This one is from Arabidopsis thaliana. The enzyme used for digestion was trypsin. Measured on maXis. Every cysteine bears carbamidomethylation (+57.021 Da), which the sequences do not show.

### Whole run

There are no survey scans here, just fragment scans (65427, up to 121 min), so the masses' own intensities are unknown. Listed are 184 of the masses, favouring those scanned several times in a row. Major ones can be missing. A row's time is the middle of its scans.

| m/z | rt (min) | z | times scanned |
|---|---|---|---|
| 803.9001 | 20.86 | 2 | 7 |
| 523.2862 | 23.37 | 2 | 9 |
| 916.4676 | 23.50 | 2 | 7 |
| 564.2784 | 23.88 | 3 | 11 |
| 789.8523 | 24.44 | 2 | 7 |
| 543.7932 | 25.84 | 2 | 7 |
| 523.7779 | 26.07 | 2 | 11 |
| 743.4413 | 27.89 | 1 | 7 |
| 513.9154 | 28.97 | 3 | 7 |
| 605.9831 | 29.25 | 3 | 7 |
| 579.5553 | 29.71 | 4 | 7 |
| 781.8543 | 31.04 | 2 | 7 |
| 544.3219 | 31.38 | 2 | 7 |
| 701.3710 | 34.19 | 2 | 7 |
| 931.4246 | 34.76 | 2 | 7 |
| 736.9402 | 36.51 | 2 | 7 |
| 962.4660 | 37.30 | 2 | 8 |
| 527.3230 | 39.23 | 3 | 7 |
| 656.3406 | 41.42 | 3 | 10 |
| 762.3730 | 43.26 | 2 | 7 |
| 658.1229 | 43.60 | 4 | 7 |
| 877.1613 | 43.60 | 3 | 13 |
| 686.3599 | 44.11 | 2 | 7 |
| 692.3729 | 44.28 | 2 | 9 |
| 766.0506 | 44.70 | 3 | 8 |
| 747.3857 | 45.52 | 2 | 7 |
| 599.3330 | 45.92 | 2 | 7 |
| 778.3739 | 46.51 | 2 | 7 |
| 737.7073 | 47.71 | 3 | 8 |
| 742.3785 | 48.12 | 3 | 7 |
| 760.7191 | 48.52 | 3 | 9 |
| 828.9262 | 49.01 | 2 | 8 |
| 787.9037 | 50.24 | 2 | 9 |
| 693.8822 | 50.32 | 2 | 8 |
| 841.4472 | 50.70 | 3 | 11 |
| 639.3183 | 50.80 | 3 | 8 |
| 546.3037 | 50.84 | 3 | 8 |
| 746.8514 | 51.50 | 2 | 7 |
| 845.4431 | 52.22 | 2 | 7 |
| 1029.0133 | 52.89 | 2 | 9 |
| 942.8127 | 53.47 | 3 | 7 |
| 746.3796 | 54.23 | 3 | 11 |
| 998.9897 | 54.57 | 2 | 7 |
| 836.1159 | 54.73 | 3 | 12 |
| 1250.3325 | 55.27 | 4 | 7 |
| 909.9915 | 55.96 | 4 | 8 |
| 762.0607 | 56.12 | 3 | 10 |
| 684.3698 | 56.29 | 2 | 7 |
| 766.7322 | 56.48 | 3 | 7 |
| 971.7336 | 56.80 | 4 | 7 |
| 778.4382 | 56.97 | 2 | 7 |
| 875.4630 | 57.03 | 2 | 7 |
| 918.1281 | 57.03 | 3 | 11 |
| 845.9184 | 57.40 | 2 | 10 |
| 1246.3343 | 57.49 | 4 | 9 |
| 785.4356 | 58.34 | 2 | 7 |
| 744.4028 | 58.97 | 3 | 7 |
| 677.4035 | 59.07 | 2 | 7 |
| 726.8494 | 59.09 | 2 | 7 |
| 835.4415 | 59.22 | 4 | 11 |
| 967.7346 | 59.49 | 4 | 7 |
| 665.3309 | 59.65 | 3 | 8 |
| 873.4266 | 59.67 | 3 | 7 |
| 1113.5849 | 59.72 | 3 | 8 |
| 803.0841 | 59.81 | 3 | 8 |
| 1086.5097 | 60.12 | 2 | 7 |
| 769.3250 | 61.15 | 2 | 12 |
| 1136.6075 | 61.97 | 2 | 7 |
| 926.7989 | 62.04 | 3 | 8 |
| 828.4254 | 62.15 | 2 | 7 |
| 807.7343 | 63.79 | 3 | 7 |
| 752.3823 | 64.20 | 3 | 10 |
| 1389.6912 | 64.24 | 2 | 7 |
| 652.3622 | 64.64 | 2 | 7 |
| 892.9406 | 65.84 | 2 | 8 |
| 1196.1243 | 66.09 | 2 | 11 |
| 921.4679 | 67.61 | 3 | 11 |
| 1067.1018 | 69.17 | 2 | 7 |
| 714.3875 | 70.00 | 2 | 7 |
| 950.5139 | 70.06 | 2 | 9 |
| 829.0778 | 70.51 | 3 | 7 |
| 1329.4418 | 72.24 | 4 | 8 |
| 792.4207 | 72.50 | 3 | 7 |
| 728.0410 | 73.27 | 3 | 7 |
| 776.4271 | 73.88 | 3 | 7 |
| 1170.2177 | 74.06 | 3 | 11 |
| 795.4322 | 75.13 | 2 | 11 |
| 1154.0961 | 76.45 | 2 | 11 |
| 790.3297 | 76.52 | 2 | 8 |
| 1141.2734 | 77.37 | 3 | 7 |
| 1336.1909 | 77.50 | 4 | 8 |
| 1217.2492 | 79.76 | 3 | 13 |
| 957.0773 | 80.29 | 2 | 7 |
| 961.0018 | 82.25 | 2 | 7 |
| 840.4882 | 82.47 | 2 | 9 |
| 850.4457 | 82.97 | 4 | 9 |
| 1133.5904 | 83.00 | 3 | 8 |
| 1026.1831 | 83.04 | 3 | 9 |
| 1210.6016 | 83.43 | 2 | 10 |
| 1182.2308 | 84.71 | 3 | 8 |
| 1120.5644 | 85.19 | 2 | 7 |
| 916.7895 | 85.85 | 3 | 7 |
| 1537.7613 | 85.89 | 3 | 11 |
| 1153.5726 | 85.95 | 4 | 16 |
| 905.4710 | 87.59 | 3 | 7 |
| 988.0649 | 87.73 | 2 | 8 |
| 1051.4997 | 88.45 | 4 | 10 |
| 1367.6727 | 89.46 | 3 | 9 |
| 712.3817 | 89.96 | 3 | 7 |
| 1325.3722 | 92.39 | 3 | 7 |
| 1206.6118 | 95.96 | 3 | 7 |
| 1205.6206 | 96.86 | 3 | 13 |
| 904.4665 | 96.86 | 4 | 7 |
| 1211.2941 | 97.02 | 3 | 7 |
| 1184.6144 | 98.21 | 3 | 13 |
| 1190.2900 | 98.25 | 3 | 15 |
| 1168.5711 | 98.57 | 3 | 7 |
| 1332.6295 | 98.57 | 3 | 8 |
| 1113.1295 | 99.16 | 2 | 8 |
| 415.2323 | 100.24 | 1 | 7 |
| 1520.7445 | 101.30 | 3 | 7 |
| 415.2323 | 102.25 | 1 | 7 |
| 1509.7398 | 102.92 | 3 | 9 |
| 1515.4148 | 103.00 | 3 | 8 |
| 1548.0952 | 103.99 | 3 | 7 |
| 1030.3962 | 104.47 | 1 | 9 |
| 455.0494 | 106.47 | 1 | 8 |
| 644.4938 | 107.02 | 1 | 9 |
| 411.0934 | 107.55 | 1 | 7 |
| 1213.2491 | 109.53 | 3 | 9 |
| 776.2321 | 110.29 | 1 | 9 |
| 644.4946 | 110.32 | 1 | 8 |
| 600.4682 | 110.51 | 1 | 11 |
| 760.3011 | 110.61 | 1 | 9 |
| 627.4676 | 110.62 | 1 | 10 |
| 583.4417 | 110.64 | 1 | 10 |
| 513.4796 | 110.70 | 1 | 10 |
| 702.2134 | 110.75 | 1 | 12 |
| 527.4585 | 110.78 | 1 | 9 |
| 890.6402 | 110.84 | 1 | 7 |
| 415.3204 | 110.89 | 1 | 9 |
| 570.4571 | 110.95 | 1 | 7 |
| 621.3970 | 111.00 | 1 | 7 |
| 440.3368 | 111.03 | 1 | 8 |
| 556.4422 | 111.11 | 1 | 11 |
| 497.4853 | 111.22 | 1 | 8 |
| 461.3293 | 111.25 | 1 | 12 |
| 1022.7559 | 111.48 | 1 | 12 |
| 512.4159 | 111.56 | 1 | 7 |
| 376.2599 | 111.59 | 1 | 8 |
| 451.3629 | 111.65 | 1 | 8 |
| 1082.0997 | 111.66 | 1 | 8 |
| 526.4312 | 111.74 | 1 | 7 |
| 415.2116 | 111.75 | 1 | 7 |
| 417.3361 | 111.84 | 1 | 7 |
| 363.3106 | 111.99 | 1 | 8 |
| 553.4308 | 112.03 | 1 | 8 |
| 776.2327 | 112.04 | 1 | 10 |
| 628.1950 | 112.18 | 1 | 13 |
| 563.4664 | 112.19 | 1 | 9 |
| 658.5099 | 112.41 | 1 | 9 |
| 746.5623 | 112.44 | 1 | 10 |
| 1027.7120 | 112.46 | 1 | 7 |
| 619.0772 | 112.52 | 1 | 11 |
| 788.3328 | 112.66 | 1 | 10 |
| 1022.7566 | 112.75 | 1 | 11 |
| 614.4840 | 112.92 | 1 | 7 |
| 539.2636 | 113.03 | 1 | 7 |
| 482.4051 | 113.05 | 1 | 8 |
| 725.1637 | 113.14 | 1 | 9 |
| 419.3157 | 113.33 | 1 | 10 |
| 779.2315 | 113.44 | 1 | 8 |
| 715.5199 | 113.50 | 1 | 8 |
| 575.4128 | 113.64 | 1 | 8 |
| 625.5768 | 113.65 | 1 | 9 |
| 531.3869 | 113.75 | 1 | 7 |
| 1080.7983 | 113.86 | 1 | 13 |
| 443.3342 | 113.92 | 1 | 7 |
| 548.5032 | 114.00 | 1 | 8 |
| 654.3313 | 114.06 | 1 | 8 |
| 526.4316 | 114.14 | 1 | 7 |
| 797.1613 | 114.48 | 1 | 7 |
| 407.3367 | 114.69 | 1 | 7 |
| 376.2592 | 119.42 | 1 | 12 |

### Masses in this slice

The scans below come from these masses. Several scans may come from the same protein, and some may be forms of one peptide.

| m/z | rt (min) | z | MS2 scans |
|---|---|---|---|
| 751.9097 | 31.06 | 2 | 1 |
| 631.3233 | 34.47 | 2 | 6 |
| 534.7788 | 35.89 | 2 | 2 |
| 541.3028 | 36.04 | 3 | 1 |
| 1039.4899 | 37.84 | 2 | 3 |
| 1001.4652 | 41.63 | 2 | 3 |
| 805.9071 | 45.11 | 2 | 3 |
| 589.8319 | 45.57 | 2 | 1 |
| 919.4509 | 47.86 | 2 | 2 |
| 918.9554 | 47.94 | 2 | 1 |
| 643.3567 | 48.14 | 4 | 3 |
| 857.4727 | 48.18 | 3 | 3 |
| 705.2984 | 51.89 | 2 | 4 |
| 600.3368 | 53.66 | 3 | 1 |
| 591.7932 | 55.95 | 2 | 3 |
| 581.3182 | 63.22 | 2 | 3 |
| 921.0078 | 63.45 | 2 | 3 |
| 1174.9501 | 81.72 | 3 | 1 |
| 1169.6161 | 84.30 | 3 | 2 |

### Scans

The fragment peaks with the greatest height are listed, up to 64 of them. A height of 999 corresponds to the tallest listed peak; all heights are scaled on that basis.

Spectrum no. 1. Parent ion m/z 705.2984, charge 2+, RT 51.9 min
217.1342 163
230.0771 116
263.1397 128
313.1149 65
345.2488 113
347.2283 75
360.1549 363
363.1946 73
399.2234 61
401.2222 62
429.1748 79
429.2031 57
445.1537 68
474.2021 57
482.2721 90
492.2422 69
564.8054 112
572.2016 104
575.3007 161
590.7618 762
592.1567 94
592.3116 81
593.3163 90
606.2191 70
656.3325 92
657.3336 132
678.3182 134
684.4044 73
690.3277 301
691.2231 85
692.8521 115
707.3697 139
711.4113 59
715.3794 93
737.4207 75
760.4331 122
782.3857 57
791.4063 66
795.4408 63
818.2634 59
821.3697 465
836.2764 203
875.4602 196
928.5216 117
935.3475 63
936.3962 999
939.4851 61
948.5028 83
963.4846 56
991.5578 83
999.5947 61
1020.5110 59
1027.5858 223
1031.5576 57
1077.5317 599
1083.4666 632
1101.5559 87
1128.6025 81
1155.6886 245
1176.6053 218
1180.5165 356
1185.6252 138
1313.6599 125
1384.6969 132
Peptide matches:
- DNPFDMDDDVVK: 0.99
Marked peaks:
936.40	y8
590.76	y10(2+)
1083.47	y9
821.37	y7
360.15	internal-PFD
1180.52	y10
690.33	y6
575.30	y5
230.08	b2
345.25	y3
572.20	b5-NH3
606.22	internal-PFDMD
445.15	internal-DDDV
818.26	b7-NH3
474.20	b4

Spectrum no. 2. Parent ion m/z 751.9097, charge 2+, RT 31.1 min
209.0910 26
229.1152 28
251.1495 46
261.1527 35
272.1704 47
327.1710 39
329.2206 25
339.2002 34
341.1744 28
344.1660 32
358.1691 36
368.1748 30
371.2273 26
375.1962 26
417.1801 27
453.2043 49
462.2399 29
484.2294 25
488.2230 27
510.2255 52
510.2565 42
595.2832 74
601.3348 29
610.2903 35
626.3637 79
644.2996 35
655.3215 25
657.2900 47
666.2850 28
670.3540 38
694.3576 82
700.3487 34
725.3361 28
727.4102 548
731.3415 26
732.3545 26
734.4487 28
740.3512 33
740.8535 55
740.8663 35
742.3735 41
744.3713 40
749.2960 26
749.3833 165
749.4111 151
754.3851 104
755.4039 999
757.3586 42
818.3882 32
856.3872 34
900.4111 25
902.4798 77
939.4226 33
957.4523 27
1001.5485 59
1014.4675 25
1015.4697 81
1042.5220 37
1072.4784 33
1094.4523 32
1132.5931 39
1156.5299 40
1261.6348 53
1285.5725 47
Peptide matches:
- IKEMVSEEPLTVK: 0.90
Marked peaks:
902.48	y8
1001.55	y9
1261.63	y11
1132.59	y10
670.35	b6-H2O
601.33	b5
371.23	b3
329.22	y3-H2O

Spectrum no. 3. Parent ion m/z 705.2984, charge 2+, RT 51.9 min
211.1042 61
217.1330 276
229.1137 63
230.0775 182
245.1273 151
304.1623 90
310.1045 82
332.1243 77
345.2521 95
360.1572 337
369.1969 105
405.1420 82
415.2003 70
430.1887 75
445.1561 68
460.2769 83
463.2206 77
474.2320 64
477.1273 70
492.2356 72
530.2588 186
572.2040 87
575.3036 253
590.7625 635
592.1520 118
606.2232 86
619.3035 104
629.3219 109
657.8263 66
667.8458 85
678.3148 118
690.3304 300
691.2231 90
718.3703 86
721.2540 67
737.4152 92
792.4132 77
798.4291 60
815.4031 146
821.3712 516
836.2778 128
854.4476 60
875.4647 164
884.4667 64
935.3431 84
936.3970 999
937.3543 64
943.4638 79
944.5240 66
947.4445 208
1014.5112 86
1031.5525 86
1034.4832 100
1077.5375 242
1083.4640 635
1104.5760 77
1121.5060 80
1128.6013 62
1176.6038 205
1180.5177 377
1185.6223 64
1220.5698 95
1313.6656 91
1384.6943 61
The same precursor as scan 1 and at about the same time. Shared peaks include scan 1's y3, y5, y6, y7, y8, y9, y10 and y10(2+).
Peptide matches:
- DNPFDMDDDVVK: 0.99
Marked peaks:
936.40	y8
590.76	y10(2+)
1083.46	y9
821.37	y7
1180.52	y10
360.16	internal-PFD
690.33	y6
217.13	internal-PF-CO
575.30	y5
230.08	b2
245.13	internal-PF
345.25	y3
572.20	b5-NH3
606.22	internal-PFDMD
460.28	y4
310.10	b3-NH3
477.13	internal-DMDD
445.16	internal-DDDV
721.25	internal-PFDMDD
Probable second peptide in the scan: SVVSSPFMYSFR/2 at m/z 703.84, with y7 947.44, y8 1034.48, y9 1121.51, y10 1220.57

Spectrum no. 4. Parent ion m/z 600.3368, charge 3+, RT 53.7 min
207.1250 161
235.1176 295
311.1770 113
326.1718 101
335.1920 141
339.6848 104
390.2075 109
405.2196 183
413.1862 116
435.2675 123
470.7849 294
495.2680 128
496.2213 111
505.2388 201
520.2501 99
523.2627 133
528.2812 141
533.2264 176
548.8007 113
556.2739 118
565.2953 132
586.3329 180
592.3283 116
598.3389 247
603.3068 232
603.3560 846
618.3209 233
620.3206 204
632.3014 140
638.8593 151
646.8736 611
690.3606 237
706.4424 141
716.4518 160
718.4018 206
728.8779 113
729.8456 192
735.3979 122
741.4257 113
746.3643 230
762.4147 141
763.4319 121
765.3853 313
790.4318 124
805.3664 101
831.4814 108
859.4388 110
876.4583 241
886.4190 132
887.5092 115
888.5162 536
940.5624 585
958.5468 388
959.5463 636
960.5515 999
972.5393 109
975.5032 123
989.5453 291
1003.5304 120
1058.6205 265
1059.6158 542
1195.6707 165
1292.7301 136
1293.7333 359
Peptide matches:
- LHSGFFGIPHLFSIVK: 0.60
Marked peaks:
940.56	y8
470.78	y8(2+)
746.36	b7
706.44	y6
859.44	b8
Probable second peptide in the scan: YIQPWESEFIDSQR/3 at m/z 599.95, with y3 390.21, y4 505.24, y5 618.32, y6 765.39

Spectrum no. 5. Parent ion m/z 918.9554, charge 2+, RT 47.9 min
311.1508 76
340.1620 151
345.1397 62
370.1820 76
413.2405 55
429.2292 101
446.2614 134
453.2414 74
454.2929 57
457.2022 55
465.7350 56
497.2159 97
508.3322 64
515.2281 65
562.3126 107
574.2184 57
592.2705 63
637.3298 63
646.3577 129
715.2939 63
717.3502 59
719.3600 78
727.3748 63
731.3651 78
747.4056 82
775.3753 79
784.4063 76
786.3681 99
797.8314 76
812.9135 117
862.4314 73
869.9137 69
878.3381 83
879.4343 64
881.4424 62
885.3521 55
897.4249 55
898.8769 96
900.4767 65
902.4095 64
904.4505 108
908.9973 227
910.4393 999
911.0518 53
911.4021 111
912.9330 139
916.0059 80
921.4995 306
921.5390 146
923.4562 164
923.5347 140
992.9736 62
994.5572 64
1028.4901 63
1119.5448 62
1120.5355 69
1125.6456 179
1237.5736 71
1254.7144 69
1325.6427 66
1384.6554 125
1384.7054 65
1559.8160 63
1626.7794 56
Peptide matches:
- NPQIHQGWEGLLEGMK: 0.90
Marked peaks:
910.44	precursor-NH3(2+)
340.16	b3
1384.66	y12
747.41	y7
775.38	b7
453.24	b4
1119.54	y10

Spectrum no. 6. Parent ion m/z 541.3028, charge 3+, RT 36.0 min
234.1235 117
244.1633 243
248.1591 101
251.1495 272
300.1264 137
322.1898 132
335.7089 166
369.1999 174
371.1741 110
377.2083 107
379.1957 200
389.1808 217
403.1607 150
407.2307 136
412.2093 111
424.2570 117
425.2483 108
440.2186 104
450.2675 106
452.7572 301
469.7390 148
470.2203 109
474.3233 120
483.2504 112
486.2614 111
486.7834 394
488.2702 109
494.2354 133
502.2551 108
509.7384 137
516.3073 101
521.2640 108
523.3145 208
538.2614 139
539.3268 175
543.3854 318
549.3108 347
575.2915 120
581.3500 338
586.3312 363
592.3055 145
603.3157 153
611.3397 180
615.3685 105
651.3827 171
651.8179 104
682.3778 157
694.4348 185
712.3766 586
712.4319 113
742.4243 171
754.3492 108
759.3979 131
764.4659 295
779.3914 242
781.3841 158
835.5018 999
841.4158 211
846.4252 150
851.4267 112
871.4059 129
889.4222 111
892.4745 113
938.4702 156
Peptide matches:
- ISSIQGDQVILVGHR: 0.50
Marked peaks:
586.33	b6
581.35	y5
694.43	y6
611.34	y11(2+)
369.20	y3

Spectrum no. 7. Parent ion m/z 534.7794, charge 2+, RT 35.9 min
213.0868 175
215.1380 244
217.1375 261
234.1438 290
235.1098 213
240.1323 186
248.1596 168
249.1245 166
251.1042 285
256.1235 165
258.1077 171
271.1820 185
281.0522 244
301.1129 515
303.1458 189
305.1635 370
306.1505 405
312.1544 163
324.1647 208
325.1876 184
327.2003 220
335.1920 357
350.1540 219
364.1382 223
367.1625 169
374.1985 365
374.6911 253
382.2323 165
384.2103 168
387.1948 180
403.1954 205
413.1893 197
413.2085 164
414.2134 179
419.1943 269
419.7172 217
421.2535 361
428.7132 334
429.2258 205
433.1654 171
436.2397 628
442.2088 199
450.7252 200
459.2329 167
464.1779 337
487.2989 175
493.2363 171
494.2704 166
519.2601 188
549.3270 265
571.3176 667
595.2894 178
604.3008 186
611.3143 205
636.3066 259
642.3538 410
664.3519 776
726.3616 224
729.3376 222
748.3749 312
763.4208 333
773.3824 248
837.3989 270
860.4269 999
Peptide matches:
- TGFVDITTSK: 0.80
Marked peaks:
664.35	y6
436.24	y4
306.15	b3
335.19	y3
763.42	y7
234.14	y2
549.33	y5
324.16	y6-NH3(2+)

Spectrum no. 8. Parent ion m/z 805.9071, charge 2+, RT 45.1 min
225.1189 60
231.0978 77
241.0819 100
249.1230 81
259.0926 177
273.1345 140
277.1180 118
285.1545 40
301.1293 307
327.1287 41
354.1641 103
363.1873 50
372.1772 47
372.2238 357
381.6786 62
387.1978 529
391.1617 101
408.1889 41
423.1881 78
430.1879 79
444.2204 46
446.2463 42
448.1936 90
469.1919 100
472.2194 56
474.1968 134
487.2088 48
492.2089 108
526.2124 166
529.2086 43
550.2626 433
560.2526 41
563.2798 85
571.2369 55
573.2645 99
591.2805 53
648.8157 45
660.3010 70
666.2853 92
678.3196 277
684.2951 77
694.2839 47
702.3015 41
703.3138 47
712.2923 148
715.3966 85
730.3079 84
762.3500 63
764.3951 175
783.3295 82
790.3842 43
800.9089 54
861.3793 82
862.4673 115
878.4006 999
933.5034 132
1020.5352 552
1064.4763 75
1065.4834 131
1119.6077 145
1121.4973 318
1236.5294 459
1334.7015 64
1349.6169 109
Peptide matches:
- FENTVSAFETLPQK: 0.99
Marked peaks:
878.40	b8-H2O
1020.54	y9
372.22	y3
1119.61	y10
474.20	b4-H2O
933.50	y8
277.12	b2
862.47	y7
492.21	b4
391.16	b3
573.26	b5-H2O
715.40	y6
563.28	a5
249.12	a2
660.30	b6-H2O
1334.70	y12
591.28	b5
Probable second peptide in the scan: EELDGWAEQYPDR/2 at m/z 804.35, with b2 259.09, b3 372.18, y3 387.20, y4 550.26, y5 678.32, b6 730.31, y8 1064.48, y9 1121.50, y10 1236.53, y11 1349.62

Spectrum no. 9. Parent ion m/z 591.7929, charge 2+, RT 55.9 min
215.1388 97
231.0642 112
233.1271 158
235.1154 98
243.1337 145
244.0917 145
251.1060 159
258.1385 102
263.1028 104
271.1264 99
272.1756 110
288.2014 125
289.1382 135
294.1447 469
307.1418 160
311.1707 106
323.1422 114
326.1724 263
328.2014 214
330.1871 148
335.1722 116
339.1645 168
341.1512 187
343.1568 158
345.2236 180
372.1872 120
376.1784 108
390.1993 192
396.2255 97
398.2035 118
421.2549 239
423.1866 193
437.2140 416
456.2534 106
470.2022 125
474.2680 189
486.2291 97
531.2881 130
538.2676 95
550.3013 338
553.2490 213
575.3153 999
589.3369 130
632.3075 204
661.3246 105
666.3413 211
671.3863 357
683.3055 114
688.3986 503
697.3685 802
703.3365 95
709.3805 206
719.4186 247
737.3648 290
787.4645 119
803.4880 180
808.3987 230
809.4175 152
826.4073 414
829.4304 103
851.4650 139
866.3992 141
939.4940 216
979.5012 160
Peptide matches:
- ENLEFLFDR: 0.99
Marked peaks:
697.37	y5
437.21	y3
826.41	y6
550.30	y4
808.40	y6-H2O
939.49	y7
390.20	internal-LEF
339.16	b3-H2O
244.09	b2
486.23	b4

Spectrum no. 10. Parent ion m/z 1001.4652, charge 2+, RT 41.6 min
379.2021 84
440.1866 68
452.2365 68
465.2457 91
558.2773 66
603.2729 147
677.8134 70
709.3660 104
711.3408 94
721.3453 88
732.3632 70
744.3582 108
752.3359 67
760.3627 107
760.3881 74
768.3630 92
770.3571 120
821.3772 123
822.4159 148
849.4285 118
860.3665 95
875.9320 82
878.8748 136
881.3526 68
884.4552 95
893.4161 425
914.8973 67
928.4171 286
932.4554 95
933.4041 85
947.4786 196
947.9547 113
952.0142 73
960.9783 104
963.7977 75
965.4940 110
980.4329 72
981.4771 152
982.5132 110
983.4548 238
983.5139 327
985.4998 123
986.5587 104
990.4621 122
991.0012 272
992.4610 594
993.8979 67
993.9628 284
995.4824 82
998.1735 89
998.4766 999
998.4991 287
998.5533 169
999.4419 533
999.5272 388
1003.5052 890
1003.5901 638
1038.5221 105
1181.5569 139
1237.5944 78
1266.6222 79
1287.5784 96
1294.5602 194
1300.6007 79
Peptide matches:
- VDHLKDNPFDMDDDVVK: 0.90
Marked peaks:
992.46	precursor-H2O(2+)
928.42	b16(2+)
1294.56	y11
822.42	b7
1181.56	b10
878.87	b15(2+)
821.38	y7
465.25	b4
558.28	y5-NH3

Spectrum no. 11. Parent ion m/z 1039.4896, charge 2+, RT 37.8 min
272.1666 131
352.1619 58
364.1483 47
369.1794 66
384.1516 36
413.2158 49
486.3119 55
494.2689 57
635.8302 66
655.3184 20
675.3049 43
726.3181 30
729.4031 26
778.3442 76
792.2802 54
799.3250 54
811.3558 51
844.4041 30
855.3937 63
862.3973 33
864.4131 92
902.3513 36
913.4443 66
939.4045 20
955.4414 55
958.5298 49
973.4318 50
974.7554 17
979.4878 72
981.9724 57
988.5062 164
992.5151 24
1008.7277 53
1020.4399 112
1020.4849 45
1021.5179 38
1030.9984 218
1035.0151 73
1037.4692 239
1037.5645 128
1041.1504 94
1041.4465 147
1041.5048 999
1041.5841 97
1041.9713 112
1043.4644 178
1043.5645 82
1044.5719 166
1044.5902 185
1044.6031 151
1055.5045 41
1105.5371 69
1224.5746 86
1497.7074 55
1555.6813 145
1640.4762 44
Peptide matches:
- DHVQTYTQHIGDFTYPR: 0.90
Marked peaks:
272.17	y2
1105.54	y9
913.44	y15(2+)
855.39	y7
352.16	b3
981.97	y16(2+)
1497.71	y12
973.43	b8
726.32	b6-H2O

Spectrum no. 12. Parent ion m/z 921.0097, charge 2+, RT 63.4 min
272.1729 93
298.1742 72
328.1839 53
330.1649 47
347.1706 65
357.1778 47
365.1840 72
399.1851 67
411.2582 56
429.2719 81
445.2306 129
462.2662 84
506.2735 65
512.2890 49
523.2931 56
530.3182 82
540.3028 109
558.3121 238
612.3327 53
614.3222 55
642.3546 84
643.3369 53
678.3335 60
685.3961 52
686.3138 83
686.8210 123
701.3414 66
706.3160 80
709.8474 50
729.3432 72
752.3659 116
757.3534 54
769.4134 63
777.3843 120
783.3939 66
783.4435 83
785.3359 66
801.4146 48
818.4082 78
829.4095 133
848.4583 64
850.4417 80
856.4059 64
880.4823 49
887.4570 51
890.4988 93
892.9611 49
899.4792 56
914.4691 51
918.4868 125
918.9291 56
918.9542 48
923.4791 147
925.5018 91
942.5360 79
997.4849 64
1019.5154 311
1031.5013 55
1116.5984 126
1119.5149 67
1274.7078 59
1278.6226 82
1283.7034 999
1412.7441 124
Peptide matches:
- ITTLEPMISGLQEALPK: 0.90
Marked peaks:
1283.70	y12
558.31	b5
445.23	internal-TTLE
1412.74	y13
540.30	b5-H2O
925.50	y9-NH3
642.35	y12(2+)
530.32	a5
429.27	b4
942.54	y9
298.17	b3-H2O
899.48	b8
411.26	b4-H2O
685.40	y6

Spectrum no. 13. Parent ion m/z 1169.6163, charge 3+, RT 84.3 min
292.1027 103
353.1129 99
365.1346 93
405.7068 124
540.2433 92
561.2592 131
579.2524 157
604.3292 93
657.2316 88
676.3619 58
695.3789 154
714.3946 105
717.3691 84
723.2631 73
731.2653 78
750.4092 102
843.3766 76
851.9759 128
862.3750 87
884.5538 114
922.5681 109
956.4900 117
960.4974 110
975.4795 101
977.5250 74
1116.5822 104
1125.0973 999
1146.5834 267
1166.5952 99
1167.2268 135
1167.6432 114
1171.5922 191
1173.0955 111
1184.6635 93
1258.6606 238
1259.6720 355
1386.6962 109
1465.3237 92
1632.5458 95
Peptide matches:
- FMQTAPWLGLIPGAEGQIVNAQDGESPLVNLLK: 0.60
Marked peaks:
1125.10	y22(2+)
1259.67	b11 13C
1258.66	b11
579.25	b5
561.26	b5-H2O
1167.64	y11-NH3
1116.58	y22-NH3(2+)
975.48	b8
1184.66	y11
540.24	internal-PGAEGQ
862.38	b7

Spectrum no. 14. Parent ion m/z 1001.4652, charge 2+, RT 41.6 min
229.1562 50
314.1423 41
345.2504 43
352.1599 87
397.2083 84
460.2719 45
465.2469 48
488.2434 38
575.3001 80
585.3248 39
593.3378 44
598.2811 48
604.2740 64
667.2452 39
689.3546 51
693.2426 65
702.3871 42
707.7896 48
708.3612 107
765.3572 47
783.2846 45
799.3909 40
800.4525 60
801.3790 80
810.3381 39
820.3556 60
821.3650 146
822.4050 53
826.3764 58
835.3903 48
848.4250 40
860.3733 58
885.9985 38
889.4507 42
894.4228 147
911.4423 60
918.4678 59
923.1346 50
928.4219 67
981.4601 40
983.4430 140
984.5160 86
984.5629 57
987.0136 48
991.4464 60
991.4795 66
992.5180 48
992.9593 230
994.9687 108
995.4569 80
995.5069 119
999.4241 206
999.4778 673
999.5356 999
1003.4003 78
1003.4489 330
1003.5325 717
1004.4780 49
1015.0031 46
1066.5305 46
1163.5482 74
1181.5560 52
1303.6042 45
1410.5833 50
The same precursor as scan 10 and at about the same time. The peaks in common include that scan's b4, b7, b10, b16(2+) and y7.
Peptide matches:
- VDHLKDNPFDMDDDVVK: 0.99
Marked peaks:
992.96	precursor-NH3(2+)
894.42	y15(2+)
821.37	y7
708.36	b6
352.16	b3
575.30	y5
1163.55	b10-H2O
928.42	b16(2+)
822.41	b7
1181.56	b10
1410.58	b12-NH3
229.16	y2-NH3
465.25	b4
1066.53	b9
460.27	y4
593.34	b5
345.25	y3

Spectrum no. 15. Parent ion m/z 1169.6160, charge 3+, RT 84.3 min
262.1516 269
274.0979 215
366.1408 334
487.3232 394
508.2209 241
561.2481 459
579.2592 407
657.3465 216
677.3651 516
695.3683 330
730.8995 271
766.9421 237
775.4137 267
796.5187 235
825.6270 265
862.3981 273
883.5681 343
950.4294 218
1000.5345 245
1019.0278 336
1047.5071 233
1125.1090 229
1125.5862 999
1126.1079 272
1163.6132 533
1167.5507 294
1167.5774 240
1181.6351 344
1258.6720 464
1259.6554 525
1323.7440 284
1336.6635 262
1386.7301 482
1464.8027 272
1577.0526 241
Peptide matches:
- FMQTAPWLGLIPGAEGQIVNAQDGESPLVNLLK: 0.90
Marked peaks:
1163.61	precursor-H2O(3+)
1258.67	b11
561.25	b5-H2O
579.26	b5
487.32	y4
1181.64	y23(2+)
883.57	y8
862.40	b7
1464.80	y28(2+)
508.22	b4
796.52	y7
1125.11	y22(2+)

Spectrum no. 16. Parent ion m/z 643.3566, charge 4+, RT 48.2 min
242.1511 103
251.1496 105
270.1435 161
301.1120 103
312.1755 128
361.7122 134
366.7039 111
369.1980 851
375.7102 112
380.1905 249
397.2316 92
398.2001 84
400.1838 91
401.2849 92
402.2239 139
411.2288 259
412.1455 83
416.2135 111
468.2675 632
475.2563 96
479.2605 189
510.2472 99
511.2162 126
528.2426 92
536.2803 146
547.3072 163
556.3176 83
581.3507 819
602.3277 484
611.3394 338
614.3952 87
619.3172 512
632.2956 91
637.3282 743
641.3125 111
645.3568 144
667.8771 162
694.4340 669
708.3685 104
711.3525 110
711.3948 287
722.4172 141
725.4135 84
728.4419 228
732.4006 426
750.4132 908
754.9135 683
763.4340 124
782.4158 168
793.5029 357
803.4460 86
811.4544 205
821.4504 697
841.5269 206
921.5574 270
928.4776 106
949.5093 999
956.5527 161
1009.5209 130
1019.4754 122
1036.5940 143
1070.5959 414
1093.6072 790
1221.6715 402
Peptide matches:
- LHEVGTLAQISSIQGDQVILVGHR: 0.99
Marked peaks:
949.51	b9
750.41	b7
369.20	y3
581.35	y5
1093.61	y10
637.33	b6
821.45	b8
754.91	y14(2+)
694.43	y6
468.27	y4
619.32	b6-H2O
602.33	y11-H2O(2+)
732.40	b7-H2O
1221.67	y11
793.50	y7
611.34	y11(2+)
711.39	y13(2+)
921.56	y8
411.23	b8(2+)
380.19	b3
811.45	y15(2+)
479.26	b4
547.31	y10(2+)
667.88	y12(2+)
536.28	b5
645.36	y18(3+)
1036.59	y9
722.42	a7
402.22	b8-H2O(2+)
312.18	y2
375.71	b7(2+)
366.70	b7-H2O(2+)
416.21	internal-QISS
251.15	b2
301.11	internal-QGD
242.15	internal-QI
475.26	b9(2+)
400.18	internal-GDQV
803.45	b8-H2O
Probable second peptide in the scan: LVNDLNNVLLR/2 at m/z 641.88, with y3 401.28, y5 614.40, y6 728.44, y7 841.53, y8 956.55, y9 1070.60

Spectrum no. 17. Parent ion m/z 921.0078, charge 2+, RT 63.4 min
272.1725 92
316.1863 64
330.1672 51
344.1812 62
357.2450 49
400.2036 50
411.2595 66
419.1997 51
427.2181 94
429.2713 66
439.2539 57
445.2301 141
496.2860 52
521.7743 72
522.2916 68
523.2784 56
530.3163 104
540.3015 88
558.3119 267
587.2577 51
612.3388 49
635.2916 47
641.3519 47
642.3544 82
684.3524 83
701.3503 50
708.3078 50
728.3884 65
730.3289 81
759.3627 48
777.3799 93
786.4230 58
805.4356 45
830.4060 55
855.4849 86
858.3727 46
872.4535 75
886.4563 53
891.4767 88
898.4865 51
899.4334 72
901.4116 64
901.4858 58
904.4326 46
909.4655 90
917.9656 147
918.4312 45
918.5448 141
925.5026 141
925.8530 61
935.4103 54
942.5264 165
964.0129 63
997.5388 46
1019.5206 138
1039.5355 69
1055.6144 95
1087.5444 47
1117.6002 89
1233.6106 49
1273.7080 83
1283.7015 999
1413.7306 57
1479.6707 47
Same precursor as scan 12 and at about the same time. Recurring here: that scan's b4, b5, y9, y12 and y12(2+).
Peptide matches:
- ITTLEPMISGLQEALPK: 0.99
Marked peaks:
1283.70	y12
558.31	b5
942.53	y9
925.50	y9-NH3
445.23	internal-TTLE
530.32	a5
1055.61	y10
540.30	b5-H2O
855.48	y8
642.35	y12(2+)
411.26	b4-H2O
429.27	b4
316.19	b3
344.18	internal-TLE
1413.73	b13
357.25	y3
805.44	y15-NH3(2+)

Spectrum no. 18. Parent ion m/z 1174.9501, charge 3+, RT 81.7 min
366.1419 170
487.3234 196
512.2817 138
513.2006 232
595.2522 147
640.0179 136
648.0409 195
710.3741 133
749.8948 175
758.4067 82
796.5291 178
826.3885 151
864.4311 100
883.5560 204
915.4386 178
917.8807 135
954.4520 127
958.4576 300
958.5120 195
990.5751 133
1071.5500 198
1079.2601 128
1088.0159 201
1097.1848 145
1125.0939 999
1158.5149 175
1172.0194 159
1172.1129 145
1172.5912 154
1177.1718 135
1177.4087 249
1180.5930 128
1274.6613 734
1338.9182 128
Compared with scan 15, the neutral mass is about 16.00 Da heavier. Recurring here: scan 15's y4, y7, y8 and y22(2+). Shifted by that mass: scan 15's b5 to 595.25, b11 to 1274.66.
Peptide matches:
- FM(ox)QTAPWLGLIPGAEGQIVNAQDGESPLVNLLK: 0.60
Marked peaks:
1125.09	y22(2+)
1274.66	b11
883.56	y8
487.32	y4
796.53	y7
595.25	b5

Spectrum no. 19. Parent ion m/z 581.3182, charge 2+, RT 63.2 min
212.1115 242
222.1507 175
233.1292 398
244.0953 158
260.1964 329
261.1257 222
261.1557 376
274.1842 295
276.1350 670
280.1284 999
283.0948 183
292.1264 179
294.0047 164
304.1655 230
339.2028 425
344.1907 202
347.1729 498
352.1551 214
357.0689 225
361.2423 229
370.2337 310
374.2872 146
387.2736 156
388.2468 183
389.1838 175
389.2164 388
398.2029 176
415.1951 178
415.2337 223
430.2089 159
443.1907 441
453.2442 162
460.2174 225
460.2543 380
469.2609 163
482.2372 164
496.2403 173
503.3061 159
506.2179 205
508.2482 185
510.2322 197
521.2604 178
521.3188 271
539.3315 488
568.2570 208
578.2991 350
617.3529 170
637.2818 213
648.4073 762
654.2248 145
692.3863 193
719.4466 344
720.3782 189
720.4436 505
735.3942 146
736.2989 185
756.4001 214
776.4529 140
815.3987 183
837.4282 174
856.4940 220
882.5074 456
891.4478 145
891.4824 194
Peptide matches:
- (pyro)-QAPYAGAFLLK: 0.90
Marked peaks:
280.13	b3
648.41	y6
882.51	y8
443.19	b4
719.45	y7
260.20	y2
415.20	a4

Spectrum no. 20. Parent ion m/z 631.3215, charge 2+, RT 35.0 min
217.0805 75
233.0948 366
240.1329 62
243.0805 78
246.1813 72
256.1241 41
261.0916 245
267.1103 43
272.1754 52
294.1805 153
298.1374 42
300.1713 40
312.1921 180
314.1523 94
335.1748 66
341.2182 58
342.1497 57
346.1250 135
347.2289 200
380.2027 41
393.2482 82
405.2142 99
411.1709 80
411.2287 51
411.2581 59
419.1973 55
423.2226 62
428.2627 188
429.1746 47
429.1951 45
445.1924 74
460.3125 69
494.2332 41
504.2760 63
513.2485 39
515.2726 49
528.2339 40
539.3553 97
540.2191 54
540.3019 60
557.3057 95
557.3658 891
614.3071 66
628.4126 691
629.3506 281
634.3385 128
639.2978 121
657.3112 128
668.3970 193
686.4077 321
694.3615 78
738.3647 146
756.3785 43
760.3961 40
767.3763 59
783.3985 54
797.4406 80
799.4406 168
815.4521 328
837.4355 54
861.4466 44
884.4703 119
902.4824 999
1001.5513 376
Peptide matches:
- EMVSEEPLTVK: 0.99
Marked peaks:
902.48	y8
557.37	y5
1001.55	y9
233.09	a2
815.45	y7
686.41	y6
261.09	b2
347.23	y3
668.40	y6-H2O
312.19	internal-PLT
294.18	internal-PLT-H2O
346.13	internal-SEE
884.47	y8-H2O
539.36	y5-H2O
797.44	y7-H2O
243.08	b2-H2O
217.08	internal-SE
445.19	internal-VSEE
246.18	y2
460.31	y4
411.26	internal-PLTV
342.15	b3-H2O
Probable second peptide in the scan: M(ox)GTLIDRFDEHEGPVR/3 at m/z 629.97, with b4 419.20, y4 428.26, y5 557.31, y6 694.36

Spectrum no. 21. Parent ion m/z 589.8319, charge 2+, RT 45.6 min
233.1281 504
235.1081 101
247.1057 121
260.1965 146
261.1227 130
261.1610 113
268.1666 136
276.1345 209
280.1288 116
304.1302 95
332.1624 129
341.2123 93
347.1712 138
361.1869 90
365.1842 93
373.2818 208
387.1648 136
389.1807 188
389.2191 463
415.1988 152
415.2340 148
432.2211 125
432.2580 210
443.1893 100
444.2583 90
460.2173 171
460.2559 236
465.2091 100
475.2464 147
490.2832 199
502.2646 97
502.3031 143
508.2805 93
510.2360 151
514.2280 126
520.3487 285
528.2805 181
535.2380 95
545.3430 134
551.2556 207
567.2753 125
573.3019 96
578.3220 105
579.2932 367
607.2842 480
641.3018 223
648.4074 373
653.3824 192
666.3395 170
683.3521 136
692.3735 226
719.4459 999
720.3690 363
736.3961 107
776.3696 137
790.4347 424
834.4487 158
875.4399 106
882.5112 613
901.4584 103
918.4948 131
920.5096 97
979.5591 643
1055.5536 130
Relative to scan 19, the neutral mass is about 17.03 Da heavier. Recurring here: scan 19's y2, y6, y7 and y8. Moved by the same mass: that scan's b4 to 460.22.
Peptide matches:
- QAPYAGAFLLK: 0.99
Marked peaks:
719.45	y7
979.56	y9
882.51	y8
607.28	internal-PYAGAF
389.22	internal-GAFL
648.41	y6
520.35	y4
641.30	b7-H2O
276.13	internal-GAF
373.28	y3
490.28	y9(2+)
389.18	internal-PYAG
460.22	b4
260.20	y2
347.17	internal-AGAF
332.16	internal-APY
514.23	b5-NH3
432.22	a4
280.13	b3-NH3
901.46	b9-H2O
443.19	b4-NH3

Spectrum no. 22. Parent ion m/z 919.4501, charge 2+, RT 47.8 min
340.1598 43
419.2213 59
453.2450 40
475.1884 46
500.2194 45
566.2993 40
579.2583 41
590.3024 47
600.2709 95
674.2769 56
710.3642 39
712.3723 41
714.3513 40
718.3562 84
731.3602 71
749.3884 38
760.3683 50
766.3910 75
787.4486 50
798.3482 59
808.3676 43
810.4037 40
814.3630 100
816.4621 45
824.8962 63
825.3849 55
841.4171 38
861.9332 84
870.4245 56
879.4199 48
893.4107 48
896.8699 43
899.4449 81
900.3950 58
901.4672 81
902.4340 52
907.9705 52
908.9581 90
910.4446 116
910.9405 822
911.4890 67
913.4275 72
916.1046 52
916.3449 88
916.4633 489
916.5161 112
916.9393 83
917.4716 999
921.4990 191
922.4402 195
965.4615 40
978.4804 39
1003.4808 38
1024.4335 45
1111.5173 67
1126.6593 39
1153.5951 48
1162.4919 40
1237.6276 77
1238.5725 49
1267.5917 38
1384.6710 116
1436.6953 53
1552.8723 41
Peptide matches:
- QTFHSDVVVDLVCYR: 0.15
- NPQIHQGWEGLLEGMK via the M+1 peak: 0.15
More than one peptide fits the precursor and some of the fragments.
Marked peaks (top candidate):
910.94	precursor-NH3(2+)
910.44	precursor-H2O(2+)
1237.63	y10
731.36	y12(2+)
1111.52	b10-NH3
798.35	b7-NH3
825.38	y6
808.37	y6-NH3
710.36	y5

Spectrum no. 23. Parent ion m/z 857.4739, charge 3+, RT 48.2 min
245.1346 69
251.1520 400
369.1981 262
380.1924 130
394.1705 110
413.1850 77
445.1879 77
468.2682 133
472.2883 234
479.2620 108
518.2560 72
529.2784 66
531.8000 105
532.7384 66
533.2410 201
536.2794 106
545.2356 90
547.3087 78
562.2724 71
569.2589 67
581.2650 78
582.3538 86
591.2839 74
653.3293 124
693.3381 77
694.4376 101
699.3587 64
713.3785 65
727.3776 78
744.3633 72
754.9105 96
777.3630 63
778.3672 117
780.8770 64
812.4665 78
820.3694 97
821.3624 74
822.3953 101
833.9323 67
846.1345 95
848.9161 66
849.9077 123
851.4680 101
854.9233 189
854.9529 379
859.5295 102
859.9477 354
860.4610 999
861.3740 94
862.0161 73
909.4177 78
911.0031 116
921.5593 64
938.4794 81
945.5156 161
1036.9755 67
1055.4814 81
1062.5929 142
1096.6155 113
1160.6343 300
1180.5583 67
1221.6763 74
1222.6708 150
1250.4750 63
The same neutral mass as scan 16, at another charge and at about the same time. Shared peaks include scan 16's b5, y3, y4, y6, y8, y10(2+), y11 and y14(2+).
Peptide matches:
- LHEVGTLAQISSIQGDQVILVGHR: 0.99
Marked peaks:
251.15	b2
1160.63	y22(2+)
369.20	y3
1062.59	b10
468.27	y4
380.19	b3
911.00	y17(2+)
479.26	b4
536.28	b5
531.80	b10(2+)
851.47	precursor-H2O(3+)
694.44	y6
754.91	y14(2+)
547.31	y10(2+)
1221.68	y11
921.56	y8

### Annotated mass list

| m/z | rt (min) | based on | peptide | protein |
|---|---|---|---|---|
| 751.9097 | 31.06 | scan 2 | IKEMVSEEPLTVK | LON1 |
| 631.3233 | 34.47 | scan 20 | EMVSEEPLTVK | LON1 |
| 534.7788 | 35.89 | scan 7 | TGFVDITTSK (uncertain) | PIR, if the peptide is right |
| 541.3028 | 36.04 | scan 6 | ISSIQGDQVILVGHR (uncertain) | LON1, if the peptide is right |
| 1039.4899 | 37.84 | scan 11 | DHVQTYTQHIGDFTYPR | LON1 |
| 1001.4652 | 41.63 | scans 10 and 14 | VDHLKDNPFDMDDDVVK | LON1 |
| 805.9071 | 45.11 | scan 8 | FENTVSAFETLPQK | PIR |
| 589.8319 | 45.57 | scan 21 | QAPYAGAFLLK | LON1 (or a close relative) |
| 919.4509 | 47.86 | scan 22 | QTFHSDVVVDLVCYR (only a guess) | 2-oxoglutarate dehydrogenase, mitochondrial (F4IWV2), if the peptide is right |
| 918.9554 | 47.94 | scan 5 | NPQIHQGWEGLLEGMK | PIR |
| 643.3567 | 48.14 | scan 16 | LHEVGTLAQISSIQGDQVILVGHR | LON1 |
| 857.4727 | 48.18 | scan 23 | LHEVGTLAQISSIQGDQVILVGHR | LON1 |
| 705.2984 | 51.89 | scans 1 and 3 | DNPFDMDDDVVK | LON1 |
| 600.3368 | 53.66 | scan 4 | LHSGFFGIPHLFSIVK (uncertain) | PIR, if the peptide is right |
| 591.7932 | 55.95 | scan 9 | ENLEFLFDR | PIR |
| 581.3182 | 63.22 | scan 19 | (pyro)-QAPYAGAFLLK | LON1 (or a close relative) |
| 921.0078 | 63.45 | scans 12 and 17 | ITTLEPMISGLQEALPK | PIR |
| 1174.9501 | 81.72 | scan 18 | FM(ox)QTAPWLGLIPGAEGQIVNAQDGESPLVNLLK (uncertain) | PIR, if the peptide is right |
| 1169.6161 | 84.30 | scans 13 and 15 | FMQTAPWLGLIPGAEGQIVNAQDGESPLVNLLK | PIR |

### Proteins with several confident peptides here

- Scans 1, 2, 3, 10, 11, 14, 16, 19, 20, 21 and 23: 7 peptides of Lon protease homolog 1, mitochondrial (LON1, P93655). These scans cover residues 136-146, 175-198, 202-231 and 253-269 of its 940 residues. 1 of the peptides could also come from a close relative. Scan 6 may belong here too.
- Scans 5, 8, 9, 12, 15 and 17: 5 peptides of Protein PIR (PIR, Q5S2C3). These scans cover residues 787-795, 950-966, 1029-1061, 1211-1226 and 1265-1278 of its 1282 residues. Scans 4, 7, 13 and 18 may belong here too.